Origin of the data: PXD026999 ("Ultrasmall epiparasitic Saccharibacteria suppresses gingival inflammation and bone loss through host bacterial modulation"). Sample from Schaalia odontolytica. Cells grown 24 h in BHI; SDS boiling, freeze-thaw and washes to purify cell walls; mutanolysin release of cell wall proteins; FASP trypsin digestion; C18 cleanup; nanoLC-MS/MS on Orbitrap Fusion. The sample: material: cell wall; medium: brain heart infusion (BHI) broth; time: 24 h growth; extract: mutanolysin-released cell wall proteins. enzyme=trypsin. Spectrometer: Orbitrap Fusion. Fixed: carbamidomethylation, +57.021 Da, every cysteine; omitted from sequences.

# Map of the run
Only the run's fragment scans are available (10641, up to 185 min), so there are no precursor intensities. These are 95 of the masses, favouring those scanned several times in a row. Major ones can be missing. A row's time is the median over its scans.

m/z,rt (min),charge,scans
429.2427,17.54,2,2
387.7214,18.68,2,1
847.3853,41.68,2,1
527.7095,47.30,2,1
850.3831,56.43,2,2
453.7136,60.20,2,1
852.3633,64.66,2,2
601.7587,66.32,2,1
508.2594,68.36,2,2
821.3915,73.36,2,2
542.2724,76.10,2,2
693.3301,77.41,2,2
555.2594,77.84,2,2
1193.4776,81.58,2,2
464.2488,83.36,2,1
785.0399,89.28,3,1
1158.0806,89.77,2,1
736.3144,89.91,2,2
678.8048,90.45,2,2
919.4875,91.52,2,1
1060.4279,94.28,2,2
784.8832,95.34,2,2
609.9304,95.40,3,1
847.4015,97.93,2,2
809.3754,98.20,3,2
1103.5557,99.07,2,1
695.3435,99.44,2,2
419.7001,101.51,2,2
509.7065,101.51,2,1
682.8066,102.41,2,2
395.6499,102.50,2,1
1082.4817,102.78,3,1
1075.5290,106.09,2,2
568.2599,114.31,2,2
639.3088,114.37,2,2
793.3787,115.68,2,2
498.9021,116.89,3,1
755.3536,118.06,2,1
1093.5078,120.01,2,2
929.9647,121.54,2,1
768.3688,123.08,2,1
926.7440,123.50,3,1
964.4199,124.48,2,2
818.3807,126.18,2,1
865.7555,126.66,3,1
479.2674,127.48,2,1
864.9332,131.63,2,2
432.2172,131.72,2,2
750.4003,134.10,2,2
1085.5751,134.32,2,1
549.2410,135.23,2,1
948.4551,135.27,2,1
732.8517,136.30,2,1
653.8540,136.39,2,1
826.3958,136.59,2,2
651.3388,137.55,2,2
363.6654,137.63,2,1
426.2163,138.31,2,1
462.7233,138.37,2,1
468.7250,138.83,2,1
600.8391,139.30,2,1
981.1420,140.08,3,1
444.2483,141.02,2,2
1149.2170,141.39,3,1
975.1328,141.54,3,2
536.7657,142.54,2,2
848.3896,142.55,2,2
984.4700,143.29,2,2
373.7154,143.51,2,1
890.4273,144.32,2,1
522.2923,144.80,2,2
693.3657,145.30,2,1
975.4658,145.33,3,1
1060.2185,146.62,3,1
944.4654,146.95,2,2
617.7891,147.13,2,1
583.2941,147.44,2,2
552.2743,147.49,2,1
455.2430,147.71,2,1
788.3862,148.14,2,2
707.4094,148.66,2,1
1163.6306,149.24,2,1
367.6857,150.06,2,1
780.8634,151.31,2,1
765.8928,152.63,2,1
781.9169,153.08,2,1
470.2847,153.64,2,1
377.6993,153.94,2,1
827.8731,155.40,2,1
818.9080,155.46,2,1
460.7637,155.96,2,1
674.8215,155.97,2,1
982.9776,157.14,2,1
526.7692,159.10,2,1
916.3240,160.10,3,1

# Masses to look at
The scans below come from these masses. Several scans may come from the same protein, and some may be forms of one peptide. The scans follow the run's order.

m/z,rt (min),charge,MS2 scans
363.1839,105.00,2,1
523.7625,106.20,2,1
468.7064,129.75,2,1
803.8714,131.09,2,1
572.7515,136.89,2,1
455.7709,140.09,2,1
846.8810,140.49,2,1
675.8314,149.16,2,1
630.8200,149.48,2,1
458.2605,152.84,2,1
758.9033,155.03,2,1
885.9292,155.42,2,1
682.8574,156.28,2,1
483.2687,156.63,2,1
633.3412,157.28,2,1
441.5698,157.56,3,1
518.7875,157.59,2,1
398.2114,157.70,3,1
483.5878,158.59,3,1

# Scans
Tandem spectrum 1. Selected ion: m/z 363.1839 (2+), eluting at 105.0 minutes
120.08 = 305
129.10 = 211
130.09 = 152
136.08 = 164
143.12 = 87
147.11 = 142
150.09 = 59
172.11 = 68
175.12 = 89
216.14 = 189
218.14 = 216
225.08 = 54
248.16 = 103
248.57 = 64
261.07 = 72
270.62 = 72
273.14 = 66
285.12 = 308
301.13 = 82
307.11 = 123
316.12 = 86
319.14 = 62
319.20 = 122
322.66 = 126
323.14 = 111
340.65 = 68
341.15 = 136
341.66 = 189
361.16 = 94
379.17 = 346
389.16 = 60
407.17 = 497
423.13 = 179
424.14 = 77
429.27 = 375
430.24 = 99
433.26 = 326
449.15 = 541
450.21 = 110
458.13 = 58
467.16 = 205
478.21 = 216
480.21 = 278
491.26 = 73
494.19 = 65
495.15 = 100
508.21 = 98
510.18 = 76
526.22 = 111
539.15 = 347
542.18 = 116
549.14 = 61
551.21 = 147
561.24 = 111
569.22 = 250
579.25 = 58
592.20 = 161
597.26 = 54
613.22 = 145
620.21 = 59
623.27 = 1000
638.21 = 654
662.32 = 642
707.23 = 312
Assignments: 147.11 (y1), 248.16 (y2), 319.20 (y3), 407.17 (b4), 478.21 (b5), 579.25 (b6), 129.10 (y1-H2O), 130.09 (y1-NH3), 389.16 (b4-H2O), 561.24 (b6-H2O), 379.17 (a4), 450.21 (a5)
Ranked matches: {"[Gln->pyro-Glu]-QGTHATK": 0.85, "anything else": 0.15}

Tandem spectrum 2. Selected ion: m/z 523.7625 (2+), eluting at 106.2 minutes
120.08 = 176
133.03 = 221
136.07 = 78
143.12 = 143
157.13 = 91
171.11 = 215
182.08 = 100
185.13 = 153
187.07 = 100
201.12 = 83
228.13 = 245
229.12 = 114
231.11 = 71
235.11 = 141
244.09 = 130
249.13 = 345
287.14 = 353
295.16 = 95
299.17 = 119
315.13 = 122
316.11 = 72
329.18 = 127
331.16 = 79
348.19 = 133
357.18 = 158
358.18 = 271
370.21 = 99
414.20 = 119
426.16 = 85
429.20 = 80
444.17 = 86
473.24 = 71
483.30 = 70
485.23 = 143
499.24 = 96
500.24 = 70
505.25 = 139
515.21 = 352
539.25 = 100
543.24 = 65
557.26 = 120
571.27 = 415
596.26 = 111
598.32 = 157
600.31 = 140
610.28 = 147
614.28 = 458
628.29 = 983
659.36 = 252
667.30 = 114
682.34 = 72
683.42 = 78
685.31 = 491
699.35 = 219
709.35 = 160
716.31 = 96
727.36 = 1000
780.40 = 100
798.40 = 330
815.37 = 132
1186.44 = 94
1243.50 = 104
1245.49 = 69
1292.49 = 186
Assignments: 249.13 (y2), 185.13 (b2), 429.20 (b4), 500.24 (b5), 557.26 (b6), 628.29 (b7), 727.36 (b8), 798.40 (b9), 539.25 (b6-H2O), 610.28 (b7-H2O), 709.35 (b8-H2O), 780.40 (b9-H2O), 157.13 (a2), 228.13 (internal-GAV), 244.09 (internal-DAG), 299.17 (internal-AGAV), 315.13 (internal-DAGA), 316.11 (internal-AED)
Ranked matches: {"IAEDAGAVAVM": 0.99}

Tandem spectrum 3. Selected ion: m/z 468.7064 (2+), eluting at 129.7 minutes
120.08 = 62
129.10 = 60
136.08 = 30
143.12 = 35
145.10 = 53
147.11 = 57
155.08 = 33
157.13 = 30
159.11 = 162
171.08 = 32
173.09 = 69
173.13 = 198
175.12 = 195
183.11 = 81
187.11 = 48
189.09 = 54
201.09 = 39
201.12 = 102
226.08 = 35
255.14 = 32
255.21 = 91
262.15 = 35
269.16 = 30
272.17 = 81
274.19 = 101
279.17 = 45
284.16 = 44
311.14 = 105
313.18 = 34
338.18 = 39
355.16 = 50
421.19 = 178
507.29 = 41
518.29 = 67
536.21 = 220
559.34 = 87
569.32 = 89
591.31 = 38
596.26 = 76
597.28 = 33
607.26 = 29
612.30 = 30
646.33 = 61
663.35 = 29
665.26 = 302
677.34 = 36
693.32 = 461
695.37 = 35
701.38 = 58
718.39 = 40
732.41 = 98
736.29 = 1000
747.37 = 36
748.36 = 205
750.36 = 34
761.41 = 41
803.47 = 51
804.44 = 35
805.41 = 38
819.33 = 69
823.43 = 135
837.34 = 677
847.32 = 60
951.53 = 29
Assignments: 175.12 (y1), 421.19 (y3), 536.21 (y4), 665.26 (y5), 736.29 (y6), 837.34 (y7), 201.12 (b2), 819.33 (y7-H2O), 183.11 (b2-H2O), 173.13 (a2), 145.10 (internal-TA-CO), 155.08 (internal-TA-H2O), 173.09 (internal-TA), 201.09 (internal-AE)
Ranked matches: {"VTAEDMDR": 0.99}

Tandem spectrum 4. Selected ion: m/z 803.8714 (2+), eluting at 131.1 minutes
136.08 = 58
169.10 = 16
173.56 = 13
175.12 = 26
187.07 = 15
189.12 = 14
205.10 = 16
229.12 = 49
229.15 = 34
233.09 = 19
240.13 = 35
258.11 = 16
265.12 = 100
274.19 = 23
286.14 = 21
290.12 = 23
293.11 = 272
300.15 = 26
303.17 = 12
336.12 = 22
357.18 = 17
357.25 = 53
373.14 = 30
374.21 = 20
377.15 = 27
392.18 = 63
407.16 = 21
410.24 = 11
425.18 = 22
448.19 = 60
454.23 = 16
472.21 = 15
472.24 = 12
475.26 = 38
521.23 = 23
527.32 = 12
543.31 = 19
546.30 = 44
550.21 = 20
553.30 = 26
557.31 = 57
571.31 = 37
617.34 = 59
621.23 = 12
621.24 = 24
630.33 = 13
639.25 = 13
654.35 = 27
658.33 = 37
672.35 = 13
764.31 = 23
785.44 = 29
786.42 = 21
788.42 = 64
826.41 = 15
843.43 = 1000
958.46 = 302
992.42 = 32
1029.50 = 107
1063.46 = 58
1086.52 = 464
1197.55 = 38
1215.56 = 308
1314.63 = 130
Assignments: 175.12 (y1), 303.17 (y2), 374.21 (y3), 475.26 (y4), 546.30 (y5), 617.34 (y6), 843.43 (y8), 958.46 (y9), 1029.50 (y10), 1086.52 (y11), 1215.56 (y12), 1314.63 (y13), 293.11 (b2), 392.18 (b3), 521.23 (b4), 764.31 (b7), 826.41 (y8-NH3), 1197.55 (y12-H2O), 265.12 (a2), 187.07 (internal-EG), 229.12 (internal-EV), 258.11 (internal-EGA), 286.14 (internal-VEG), 357.18 (internal-VEGA), 373.14 (internal-EGAD), 136.08 (immonium Y)
Ranked matches: {"YEVEGADPEAATAQR": 0.99}

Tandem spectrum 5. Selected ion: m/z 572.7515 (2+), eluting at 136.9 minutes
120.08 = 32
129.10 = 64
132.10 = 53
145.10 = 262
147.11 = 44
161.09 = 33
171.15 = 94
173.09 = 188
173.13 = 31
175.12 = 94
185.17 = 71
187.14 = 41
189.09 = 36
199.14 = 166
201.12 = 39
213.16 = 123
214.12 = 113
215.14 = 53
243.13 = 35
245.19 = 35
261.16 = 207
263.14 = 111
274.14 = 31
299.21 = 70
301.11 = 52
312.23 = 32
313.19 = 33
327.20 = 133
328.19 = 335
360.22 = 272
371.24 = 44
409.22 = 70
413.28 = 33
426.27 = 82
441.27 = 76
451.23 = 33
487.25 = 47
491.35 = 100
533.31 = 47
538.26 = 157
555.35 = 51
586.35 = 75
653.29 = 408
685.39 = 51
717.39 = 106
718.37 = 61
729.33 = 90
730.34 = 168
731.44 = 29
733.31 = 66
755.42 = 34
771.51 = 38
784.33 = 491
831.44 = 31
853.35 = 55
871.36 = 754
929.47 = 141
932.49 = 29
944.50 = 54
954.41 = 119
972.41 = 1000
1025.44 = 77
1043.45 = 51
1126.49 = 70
Assignments: 175.12 (y1), 409.22 (y3), 538.26 (y4), 653.29 (y5), 784.33 (y6), 871.36 (y7), 972.41 (y8), 1043.45 (y9), 173.09 (b2), 274.14 (b3), 853.35 (y7-H2O), 1025.44 (y9-H2O), 145.10 (a2), 161.09 (internal-TS-CO), 189.09 (internal-TS)
Ranked matches: {"TATSMDEYAR": 0.99}

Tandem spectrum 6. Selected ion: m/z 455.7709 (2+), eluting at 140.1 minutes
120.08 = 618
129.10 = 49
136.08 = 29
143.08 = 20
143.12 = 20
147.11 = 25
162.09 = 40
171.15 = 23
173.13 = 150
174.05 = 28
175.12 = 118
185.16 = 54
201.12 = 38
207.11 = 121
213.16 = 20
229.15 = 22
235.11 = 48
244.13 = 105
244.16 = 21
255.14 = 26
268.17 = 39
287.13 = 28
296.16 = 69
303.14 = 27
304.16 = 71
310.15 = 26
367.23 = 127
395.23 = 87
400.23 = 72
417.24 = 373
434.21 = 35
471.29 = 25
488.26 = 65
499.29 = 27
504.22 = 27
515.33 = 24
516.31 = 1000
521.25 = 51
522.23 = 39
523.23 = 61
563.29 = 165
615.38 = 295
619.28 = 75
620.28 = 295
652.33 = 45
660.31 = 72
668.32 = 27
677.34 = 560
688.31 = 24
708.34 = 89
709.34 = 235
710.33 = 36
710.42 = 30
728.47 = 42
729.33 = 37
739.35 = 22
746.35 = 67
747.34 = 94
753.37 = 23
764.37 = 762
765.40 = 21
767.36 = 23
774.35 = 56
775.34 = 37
Assignments: 175.12 (y1), 304.16 (y2), 417.24 (y3), 516.31 (y4), 615.38 (y5), 728.47 (y6), 296.16 (b3), 395.23 (b4), 287.13 (y2-NH3), 499.29 (y4-NH3), 268.17 (a3), 367.23 (a4)
Ranked matches: {"[Gln->pyro-Glu]-QALVVLER": 0.99}

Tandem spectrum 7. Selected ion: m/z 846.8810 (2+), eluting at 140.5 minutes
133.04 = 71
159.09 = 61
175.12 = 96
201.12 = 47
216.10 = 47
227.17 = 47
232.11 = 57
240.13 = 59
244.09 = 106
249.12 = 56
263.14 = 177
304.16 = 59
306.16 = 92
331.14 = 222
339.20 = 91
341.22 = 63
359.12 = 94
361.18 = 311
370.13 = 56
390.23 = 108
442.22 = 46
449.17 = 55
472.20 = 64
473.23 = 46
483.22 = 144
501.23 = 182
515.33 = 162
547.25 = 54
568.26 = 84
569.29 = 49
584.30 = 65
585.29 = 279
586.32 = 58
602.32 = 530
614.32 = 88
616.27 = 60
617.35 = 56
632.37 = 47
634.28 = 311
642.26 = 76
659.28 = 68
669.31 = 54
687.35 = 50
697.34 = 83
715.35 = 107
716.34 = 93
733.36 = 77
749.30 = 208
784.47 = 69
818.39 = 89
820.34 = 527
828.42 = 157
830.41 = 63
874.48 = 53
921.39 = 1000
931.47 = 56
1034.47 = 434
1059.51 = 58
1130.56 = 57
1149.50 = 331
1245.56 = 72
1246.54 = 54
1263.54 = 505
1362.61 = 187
Assignments: 175.12 (y1), 304.16 (y2), 547.25 (y5), 634.28 (y6), 749.30 (y7), 820.34 (y8), 921.39 (y9), 1034.47 (y10), 1149.50 (y11), 1263.54 (y12), 1362.61 (y13), 331.14 (b3), 659.28 (b6), 616.27 (y6-H2O), 642.26 (b6-NH3), 244.09 (internal-GGE), 133.04 (immonium C(cam))
Ranked matches: {"LGCVNDLTADSGGEER": 0.99}

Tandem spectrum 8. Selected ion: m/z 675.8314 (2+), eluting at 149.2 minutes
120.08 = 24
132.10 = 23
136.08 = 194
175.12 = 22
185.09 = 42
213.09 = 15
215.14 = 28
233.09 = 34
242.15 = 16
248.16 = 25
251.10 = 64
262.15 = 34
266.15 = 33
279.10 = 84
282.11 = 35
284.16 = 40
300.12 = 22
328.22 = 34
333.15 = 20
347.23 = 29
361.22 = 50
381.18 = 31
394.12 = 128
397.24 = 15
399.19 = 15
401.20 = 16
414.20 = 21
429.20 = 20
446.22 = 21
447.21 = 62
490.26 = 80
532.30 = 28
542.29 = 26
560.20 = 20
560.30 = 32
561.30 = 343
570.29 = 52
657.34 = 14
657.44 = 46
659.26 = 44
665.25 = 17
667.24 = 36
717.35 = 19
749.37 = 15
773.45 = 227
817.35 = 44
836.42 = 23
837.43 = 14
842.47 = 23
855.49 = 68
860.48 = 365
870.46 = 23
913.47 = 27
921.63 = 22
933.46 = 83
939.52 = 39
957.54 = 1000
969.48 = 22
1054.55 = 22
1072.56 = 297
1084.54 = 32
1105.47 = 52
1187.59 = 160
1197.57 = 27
Assignments: 175.12 (y1), 262.15 (y2), 361.22 (y3), 490.26 (y4), 561.30 (y5), 773.45 (y7), 860.48 (y8), 957.54 (y9), 1072.56 (y10), 1187.59 (y11), 279.10 (b2), 394.12 (b3), 842.47 (y8-H2O), 939.52 (y9-H2O), 1054.55 (y10-H2O), 560.20 (b5-H2O), 659.26 (b6-H2O), 251.10 (a2), 185.09 (internal-PS), 213.09 (internal-DP), 266.15 (internal-PSV-H2O), 282.11 (internal-DPS-H2O), 284.16 (internal-PSV), 300.12 (internal-DPS), 397.24 (internal-PSVI), 399.19 (internal-DPSV), 136.08 (immonium Y)
Ranked matches: {"YDDPSVIAEVSR": 0.99}

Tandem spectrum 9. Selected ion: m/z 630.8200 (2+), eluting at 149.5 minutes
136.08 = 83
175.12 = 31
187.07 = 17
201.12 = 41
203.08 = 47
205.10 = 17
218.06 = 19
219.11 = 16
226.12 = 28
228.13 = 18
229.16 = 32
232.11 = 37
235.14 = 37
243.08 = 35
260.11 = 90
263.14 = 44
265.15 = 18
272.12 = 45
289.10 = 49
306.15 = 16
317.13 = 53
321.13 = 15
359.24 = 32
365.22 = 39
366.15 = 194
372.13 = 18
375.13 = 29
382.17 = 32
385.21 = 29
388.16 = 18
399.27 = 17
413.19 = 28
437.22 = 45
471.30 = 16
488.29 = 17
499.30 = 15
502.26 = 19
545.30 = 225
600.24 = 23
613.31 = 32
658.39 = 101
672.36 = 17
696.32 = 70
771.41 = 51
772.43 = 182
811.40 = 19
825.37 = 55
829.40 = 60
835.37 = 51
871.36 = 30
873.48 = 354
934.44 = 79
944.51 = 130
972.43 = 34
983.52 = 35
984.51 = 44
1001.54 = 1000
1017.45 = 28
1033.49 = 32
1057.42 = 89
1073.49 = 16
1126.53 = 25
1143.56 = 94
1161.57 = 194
Assignments: 175.12 (y1), 359.24 (y3), 545.30 (y5), 658.39 (y6), 772.43 (y7), 873.48 (y8), 944.51 (y9), 1001.54 (y10), 1161.57 (y11), 260.11 (b2), 317.13 (b3), 388.16 (b4), 983.52 (y10-H2O), 984.51 (y10-NH3), 1143.56 (y11-H2O), 232.11 (a2), 187.07 (internal-GE), 218.06 (internal-CG), 228.13 (internal-NL), 289.10 (internal-CGA)
Ranked matches: {"VCGATNLGEALR": 0.99}

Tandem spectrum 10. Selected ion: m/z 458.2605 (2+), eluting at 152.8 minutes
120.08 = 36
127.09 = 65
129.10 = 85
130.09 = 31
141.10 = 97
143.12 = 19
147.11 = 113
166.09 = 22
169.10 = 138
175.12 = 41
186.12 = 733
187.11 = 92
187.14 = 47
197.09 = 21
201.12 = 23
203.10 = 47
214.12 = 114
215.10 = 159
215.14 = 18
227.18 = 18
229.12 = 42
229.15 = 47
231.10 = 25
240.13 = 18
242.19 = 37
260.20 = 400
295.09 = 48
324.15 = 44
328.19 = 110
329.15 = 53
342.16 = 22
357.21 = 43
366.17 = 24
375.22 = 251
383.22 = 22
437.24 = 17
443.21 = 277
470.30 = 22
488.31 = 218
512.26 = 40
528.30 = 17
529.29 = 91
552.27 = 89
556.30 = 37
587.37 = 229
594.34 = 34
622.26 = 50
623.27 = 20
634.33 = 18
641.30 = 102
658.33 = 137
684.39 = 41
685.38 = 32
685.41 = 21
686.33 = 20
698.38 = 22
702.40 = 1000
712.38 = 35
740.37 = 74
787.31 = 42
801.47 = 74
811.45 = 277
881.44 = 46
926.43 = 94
Assignments: 147.11 (y1), 260.20 (y2), 375.22 (y3), 488.31 (y4), 587.37 (y5), 702.40 (y6), 801.47 (y7), 214.12 (b2), 329.15 (b3), 129.10 (y1-H2O), 130.09 (y1-NH3), 242.19 (y2-H2O), 357.21 (y3-H2O), 470.30 (y4-H2O), 684.39 (y6-H2O), 685.38 (y6-NH3), 197.09 (b2-NH3), 186.12 (a2), 187.11 (internal-VD-CO), 201.12 (internal-ID-CO), 215.10 (internal-VD), 229.12 (internal-ID), 328.19 (internal-DVI), 443.21 (internal-DVID)
Ranked matches: {"NVDVIDLK": 0.50, "NVDVIDIK": 0.50}

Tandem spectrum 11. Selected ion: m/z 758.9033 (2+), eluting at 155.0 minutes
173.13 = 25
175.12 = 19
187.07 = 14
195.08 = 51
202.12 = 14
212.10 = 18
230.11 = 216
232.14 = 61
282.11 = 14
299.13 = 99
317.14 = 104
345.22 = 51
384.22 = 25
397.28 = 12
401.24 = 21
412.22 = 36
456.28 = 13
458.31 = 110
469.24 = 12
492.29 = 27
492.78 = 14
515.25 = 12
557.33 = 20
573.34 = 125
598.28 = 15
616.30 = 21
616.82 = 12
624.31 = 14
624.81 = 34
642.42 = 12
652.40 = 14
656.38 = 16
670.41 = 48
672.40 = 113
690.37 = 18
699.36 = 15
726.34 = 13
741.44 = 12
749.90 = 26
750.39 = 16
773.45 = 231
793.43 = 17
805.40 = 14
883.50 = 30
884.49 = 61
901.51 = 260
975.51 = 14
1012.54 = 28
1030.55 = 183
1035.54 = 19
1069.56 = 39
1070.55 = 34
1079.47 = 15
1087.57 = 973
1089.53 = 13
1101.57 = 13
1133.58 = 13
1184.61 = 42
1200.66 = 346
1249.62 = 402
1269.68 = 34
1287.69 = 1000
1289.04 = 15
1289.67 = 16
Assignments: 175.12 (y1), 232.14 (y2), 345.22 (y3), 458.31 (y4), 573.34 (y5), 672.40 (y6), 773.45 (y7), 901.51 (y8), 1030.55 (y9), 1087.57 (y10), 1200.66 (y11), 1287.69 (y12), 230.11 (b2), 317.14 (b3), 616.30 (b6), 883.50 (y8-H2O), 884.49 (y8-NH3), 1012.54 (y9-H2O), 1069.56 (y10-H2O), 1070.55 (y10-NH3), 1269.68 (y12-H2O), 212.10 (b2-H2O), 299.13 (b3-H2O), 412.22 (b4-H2O), 469.24 (b5-H2O), 598.28 (b6-H2O), 726.34 (b7-H2O), 202.12 (a2), 749.90 (precursor-H2O²⁺), 750.39 (precursor-NH3²⁺), 187.07 (internal-GE)
Ranked matches: {"TQSLGEQTVDLLGR": 0.99}

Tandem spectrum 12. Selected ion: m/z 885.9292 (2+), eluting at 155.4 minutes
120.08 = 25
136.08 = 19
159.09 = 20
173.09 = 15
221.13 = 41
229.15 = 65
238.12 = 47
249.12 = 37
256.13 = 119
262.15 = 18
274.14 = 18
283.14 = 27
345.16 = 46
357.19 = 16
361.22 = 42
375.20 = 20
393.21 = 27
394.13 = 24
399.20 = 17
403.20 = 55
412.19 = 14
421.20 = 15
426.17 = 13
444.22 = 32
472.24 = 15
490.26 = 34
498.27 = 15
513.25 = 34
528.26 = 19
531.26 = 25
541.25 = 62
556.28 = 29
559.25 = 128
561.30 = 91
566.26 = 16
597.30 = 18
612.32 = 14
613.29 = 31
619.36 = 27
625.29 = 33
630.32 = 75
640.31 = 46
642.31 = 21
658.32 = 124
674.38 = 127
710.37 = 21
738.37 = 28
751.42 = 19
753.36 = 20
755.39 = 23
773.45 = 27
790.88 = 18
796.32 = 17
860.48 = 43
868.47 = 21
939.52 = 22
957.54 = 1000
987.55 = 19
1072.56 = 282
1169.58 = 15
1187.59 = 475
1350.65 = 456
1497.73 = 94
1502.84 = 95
Compared with scan 8, this peptide measures about 420.20 Da heavier. Recurring here: scan 8's y3, y4, y5, y7, y8, y9, y10 and y11.
Assignments: 262.15 (y2), 361.22 (y3), 490.26 (y4), 561.30 (y5), 674.38 (y6), 773.45 (y7), 860.48 (y8), 957.54 (y9), 1072.56 (y10), 1187.59 (y11), 1350.65 (y12), 1497.73 (y13), 173.09 (b2), 274.14 (b3), 421.20 (b4), 939.52 (y9-H2O), 528.26 (y10-NH3²⁺), 1169.58 (y11-H2O), 790.88 (y14-H2O²⁺), 256.13 (b3-H2O), 403.20 (b4-H2O), 566.26 (b5-H2O), 796.32 (b7-H2O), 393.21 (a4), 221.13 (internal-TF-CO), 249.12 (internal-TF), 394.13 (internal-YDD), 412.19 (internal-TFY), 426.17 (internal-FYD), 120.08 (immonium F), 136.08 (immonium Y)
Ranked matches: {"ATTFYDDPSVIAEVSR": 0.99}

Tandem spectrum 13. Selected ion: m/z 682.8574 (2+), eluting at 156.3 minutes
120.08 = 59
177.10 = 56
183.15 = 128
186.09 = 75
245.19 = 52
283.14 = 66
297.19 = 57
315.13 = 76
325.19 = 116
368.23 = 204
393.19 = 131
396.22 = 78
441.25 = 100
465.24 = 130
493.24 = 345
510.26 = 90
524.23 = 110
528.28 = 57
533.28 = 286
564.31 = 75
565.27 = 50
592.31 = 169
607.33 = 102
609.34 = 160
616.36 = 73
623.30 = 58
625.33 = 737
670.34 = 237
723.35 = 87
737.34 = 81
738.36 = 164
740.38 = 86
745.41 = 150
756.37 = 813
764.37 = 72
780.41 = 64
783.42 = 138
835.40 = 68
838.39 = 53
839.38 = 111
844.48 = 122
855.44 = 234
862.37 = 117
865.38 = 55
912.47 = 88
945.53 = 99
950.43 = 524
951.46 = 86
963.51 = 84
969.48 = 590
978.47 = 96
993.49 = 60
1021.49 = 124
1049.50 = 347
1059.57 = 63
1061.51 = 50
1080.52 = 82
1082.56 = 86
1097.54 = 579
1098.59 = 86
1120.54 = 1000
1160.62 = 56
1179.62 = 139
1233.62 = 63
Assignments: 441.25 (y4), 528.28 (y5), 625.33 (y6), 756.37 (y7), 855.44 (y8), 969.48 (y9), 1082.56 (y10), 1179.62 (y11), 186.09 (b3), 283.14 (b4), 396.22 (b5), 510.26 (b6), 609.34 (b7), 740.38 (b8), 1061.51 (b11), 1233.62 (b13), 738.36 (y7-H2O), 951.46 (y9-H2O), 493.24 (b6-NH3), 592.31 (b7-NH3), 723.35 (b8-NH3), 368.23 (a5), 325.19 (internal-PIN), 393.19 (internal-PSHA)
Ranked matches: {"AGGPINVMPSHATL": 0.99}

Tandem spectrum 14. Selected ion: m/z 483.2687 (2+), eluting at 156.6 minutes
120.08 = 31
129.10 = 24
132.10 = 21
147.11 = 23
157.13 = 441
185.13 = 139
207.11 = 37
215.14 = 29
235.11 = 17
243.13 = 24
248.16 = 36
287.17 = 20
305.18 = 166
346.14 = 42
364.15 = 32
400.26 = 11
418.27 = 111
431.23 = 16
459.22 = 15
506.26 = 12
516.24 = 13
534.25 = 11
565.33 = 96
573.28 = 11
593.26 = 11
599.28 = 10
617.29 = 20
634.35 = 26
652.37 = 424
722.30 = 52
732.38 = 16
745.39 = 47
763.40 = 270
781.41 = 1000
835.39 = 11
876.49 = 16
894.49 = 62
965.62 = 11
Assignments: 147.11 (y1), 248.16 (y2), 305.18 (y3), 418.27 (y4), 565.33 (y5), 652.37 (y6), 781.41 (y7), 894.49 (y8), 185.13 (b2), 129.10 (y1-H2O), 287.17 (y3-H2O), 400.26 (y4-H2O), 634.35 (y6-H2O), 763.40 (y7-H2O), 876.49 (y8-H2O), 157.13 (a2), 207.11 (internal-SF-CO), 215.14 (internal-LE-CO), 235.11 (internal-SF), 243.13 (internal-LE), 346.14 (internal-ESF-H2O), 364.15 (internal-ESF), 120.08 (immonium F)
Ranked matches: {"ALESFLGTK": 0.99}

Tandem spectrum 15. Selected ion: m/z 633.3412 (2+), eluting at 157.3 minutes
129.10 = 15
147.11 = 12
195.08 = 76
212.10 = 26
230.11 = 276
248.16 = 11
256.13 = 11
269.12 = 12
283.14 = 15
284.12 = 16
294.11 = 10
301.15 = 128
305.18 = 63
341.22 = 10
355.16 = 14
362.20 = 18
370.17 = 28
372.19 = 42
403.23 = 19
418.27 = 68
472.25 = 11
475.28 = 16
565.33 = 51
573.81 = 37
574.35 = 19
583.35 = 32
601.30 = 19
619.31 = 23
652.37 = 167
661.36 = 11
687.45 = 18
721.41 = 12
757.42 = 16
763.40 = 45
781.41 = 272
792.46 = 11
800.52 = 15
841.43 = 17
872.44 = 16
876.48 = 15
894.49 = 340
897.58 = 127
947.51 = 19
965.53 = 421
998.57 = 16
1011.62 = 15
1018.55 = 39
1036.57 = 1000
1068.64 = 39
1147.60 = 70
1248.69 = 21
Compared with scan 14, the neutral mass is about 300.14 Da heavier. Shared peaks include scan 14's y1, y2, y3, y4, y5, y6, y7 and y8.
Assignments: 147.11 (y1), 248.16 (y2), 305.18 (y3), 418.27 (y4), 565.33 (y5), 652.37 (y6), 781.41 (y7), 894.49 (y8), 965.53 (y9), 1036.57 (y10), 230.11 (b2), 301.15 (b3), 372.19 (b4), 129.10 (y1-H2O), 763.40 (y7-H2O), 876.48 (y8-H2O), 947.51 (y9-H2O), 1018.55 (y10-H2O), 1147.60 (y11-NH3), 573.81 (y11-H2O²⁺), 212.10 (b2-H2O), 283.14 (b3-H2O), 284.12 (b3-NH3), 355.16 (b4-NH3)
Ranked matches: {"TQAALESFLGTK": 0.99}

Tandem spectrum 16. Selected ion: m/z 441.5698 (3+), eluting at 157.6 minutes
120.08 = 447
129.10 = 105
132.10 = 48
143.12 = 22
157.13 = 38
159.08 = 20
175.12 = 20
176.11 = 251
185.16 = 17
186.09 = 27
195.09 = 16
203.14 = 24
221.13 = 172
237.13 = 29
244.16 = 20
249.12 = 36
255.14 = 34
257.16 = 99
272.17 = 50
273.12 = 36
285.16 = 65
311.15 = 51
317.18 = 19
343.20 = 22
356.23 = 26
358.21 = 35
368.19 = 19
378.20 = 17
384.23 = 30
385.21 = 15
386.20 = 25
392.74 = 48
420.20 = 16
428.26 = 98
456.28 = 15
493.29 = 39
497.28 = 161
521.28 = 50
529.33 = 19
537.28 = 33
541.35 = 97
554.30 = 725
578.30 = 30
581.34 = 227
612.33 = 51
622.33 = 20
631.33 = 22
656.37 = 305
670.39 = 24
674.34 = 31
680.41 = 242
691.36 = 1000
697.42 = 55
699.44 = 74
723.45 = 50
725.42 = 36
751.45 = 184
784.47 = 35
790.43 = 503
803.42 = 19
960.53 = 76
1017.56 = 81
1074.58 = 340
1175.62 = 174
Assignments: 175.12 (y1), 272.17 (y2), 497.28 (y4), 554.30 (y5), 691.36 (y6), 790.43 (y7), 960.53 (y9), 1017.56 (y10), 1074.58 (y11), 1175.62 (y12), 249.12 (b2), 255.14 (y2-NH3), 537.28 (y5-NH3), 674.34 (y6-NH3), 221.13 (a2), 159.08 (internal-TG), 195.09 (internal-HG), 237.13 (internal-VH), 273.12 (internal-TGGG), 285.16 (internal-GGGI), 420.20 (internal-HGPQ), 120.08 (immonium F)
Ranked matches: {"FTGGGIVHGPQPR": 0.99}

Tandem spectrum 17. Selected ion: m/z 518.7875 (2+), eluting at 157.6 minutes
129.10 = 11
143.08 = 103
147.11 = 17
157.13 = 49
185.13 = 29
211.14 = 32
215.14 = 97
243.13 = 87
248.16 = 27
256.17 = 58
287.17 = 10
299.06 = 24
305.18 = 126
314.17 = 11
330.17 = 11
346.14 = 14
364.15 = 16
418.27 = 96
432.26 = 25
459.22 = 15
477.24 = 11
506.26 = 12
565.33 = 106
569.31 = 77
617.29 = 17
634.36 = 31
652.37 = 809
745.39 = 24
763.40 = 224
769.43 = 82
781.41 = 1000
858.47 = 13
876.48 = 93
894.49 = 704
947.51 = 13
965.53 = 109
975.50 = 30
Against scan 14, this peptide measures about 71.04 Da heavier. Recurring here: that scan's y1, y2, y3, y4, y5, y6, y7 and y8. Moved by the same mass: scan 14's b2 to 256.17 (b3 here).
Assignments: 147.11 (y1), 248.16 (y2), 305.18 (y3), 418.27 (y4), 565.33 (y5), 652.37 (y6), 781.41 (y7), 894.49 (y8), 965.53 (y9), 143.08 (b2), 256.17 (b3), 129.10 (y1-H2O), 287.17 (y3-H2O), 634.36 (y6-H2O), 763.40 (y7-H2O), 876.48 (y8-H2O), 947.51 (y9-H2O), 157.13 (internal-AL-CO), 185.13 (internal-AL), 215.14 (internal-LE-CO), 243.13 (internal-LE), 314.17 (internal-ALE), 330.17 (internal-LES), 346.14 (internal-ESF-H2O), 364.15 (internal-ESF), 477.24 (internal-LESF)
Ranked matches: {"AALESFLGTK": 0.99}

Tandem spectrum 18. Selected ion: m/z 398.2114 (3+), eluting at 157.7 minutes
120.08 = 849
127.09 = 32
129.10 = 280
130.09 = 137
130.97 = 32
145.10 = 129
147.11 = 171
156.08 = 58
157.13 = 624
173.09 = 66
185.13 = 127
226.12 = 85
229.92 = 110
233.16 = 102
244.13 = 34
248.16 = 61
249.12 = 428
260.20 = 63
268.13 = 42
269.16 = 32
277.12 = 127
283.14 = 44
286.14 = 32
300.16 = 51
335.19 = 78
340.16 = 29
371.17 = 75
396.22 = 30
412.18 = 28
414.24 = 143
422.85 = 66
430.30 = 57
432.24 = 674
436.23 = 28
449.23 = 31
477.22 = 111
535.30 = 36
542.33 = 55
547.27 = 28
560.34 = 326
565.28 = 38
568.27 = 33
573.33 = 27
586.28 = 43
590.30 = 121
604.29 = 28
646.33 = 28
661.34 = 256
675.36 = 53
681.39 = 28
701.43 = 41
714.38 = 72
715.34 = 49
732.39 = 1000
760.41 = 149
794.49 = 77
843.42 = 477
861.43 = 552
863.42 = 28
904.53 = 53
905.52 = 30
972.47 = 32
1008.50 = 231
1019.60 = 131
Assignments: 147.11 (y1), 248.16 (y2), 335.19 (y3), 432.24 (y4), 560.34 (y5), 675.36 (y6), 732.39 (y7), 861.43 (y8), 1008.50 (y9), 185.13 (b2), 129.10 (y1-H2O), 130.09 (y1-NH3), 414.24 (y4-H2O), 542.33 (y5-H2O), 714.38 (y7-H2O), 843.42 (y8-H2O), 157.13 (a2), 244.13 (internal-DK), 249.12 (internal-FE-CO), 268.13 (internal-PST-H2O), 277.12 (internal-FE), 286.14 (internal-PST), 120.08 (immonium F)
Ranked matches: {"ALFEGDKPSTK": 0.99}

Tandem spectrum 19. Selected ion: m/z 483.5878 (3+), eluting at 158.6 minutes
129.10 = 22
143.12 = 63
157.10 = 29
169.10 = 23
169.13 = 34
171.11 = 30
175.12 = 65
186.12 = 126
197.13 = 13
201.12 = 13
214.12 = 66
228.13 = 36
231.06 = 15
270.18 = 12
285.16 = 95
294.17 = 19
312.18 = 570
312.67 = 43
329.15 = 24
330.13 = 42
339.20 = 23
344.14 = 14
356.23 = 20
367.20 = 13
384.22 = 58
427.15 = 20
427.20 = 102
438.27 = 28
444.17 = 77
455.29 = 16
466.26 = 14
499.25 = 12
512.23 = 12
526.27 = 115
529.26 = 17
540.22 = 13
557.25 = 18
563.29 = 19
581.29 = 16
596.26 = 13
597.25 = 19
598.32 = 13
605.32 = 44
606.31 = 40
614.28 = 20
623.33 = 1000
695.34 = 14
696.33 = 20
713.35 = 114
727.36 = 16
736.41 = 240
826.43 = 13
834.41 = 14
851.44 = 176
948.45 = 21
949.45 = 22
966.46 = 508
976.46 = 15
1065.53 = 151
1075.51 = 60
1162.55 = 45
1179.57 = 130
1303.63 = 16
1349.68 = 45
Assignments: 175.12 (y1), 312.18 (y2), 427.20 (y3), 526.27 (y4), 623.33 (y5), 736.41 (y6), 851.44 (y7), 966.46 (y8), 1065.53 (y9), 1179.57 (y10), 1349.68 (y12), 157.10 (b2), 270.18 (b3), 384.22 (b4), 598.32 (b6), 713.35 (b7), 826.43 (b8), 294.17 (y2-H2O), 605.32 (y5-H2O), 834.41 (y7-NH3), 948.45 (y8-H2O), 1162.55 (y10-NH3), 367.20 (b4-NH3), 466.26 (b5-NH3), 581.29 (b6-NH3), 695.34 (b7-H2O), 129.10 (a2), 356.23 (a4), 143.12 (internal-GI-CO), 169.13 (internal-PV-CO), 171.11 (internal-GI), 186.12 (internal-NV-CO), 197.13 (internal-PV), 214.12 (internal-NV), 228.13 (internal-IN), 231.06 (internal-DD), 285.16 (internal-GIN), 329.15 (internal-NVD), 330.13 (internal-VDD), 344.14 (internal-DDL), 444.17 (internal-NVDD)
Ranked matches: {"VGINVDDLPVDHR": 0.99}

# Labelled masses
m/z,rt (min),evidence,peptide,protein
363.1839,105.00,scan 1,[Gln->pyro-Glu]-QGTHATK,rplD
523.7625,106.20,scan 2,IAEDAGAVAVM,pdxS
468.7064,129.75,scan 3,VTAEDMDR,Hypoxanthine phosphoribosyltransferase (A0A0V8RZN4)
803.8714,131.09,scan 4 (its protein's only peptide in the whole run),YEVEGADPEAATAQR,menB (rests on one peptide)
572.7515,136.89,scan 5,TATSMDEYAR,tsaD
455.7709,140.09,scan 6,[Gln->pyro-Glu]-QALVVLER,rplD
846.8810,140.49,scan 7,LGCVNDLTADSGGEER,Acetylornithine deacetylase (A0A0V8RSY1)
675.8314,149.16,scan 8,YDDPSVIAEVSR,pdxS
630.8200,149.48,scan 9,VCGATNLGEALR,pdxS
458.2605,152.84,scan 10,NVDVIDLK (I or L uncertain),rplD
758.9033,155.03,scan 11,TQSLGEQTVDLLGR,Acetylornithine deacetylase (A0A0V8RSY1)
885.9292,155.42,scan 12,ATTFYDDPSVIAEVSR,pdxS
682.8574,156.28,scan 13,AGGPINVMPSHATL,Acetylornithine deacetylase (A0A0V8RSY1)
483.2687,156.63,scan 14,ALESFLGTK,rplD
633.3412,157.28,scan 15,TQAALESFLGTK,rplD
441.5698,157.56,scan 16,FTGGGIVHGPQPR,rplD
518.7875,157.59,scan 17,AALESFLGTK,rplD
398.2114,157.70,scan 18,ALFEGDKPSTK,rplD
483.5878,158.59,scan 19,VGINVDDLPVDHR,pdxS

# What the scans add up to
- Scans 1, 6, 10, 14, 15, 16, 17 and 18: 8 peptides of Large ribosomal subunit protein uL4 (rplD, A0A0V8RY58). These scans cover residues 6-13, 49-55, 86-98, 131-141, 155-162 and 199-210 of its 214 residues.
- Scans 2, 8, 9, 12 and 19: 5 peptides of Pyridoxal 5'-phosphate synthase subunit PdxS (pdxS, A0A6N2TR99). These scans cover residues 39-49, 132-143, 260-275 and 282-294 of its 300 residues.
- Scans 7, 11 and 13: 3 peptides of Acetylornithine deacetylase (APY09_06410, A0A0V8RSY1). These scans cover residues 29-42, 46-61 and 328-341 of its 476 residues.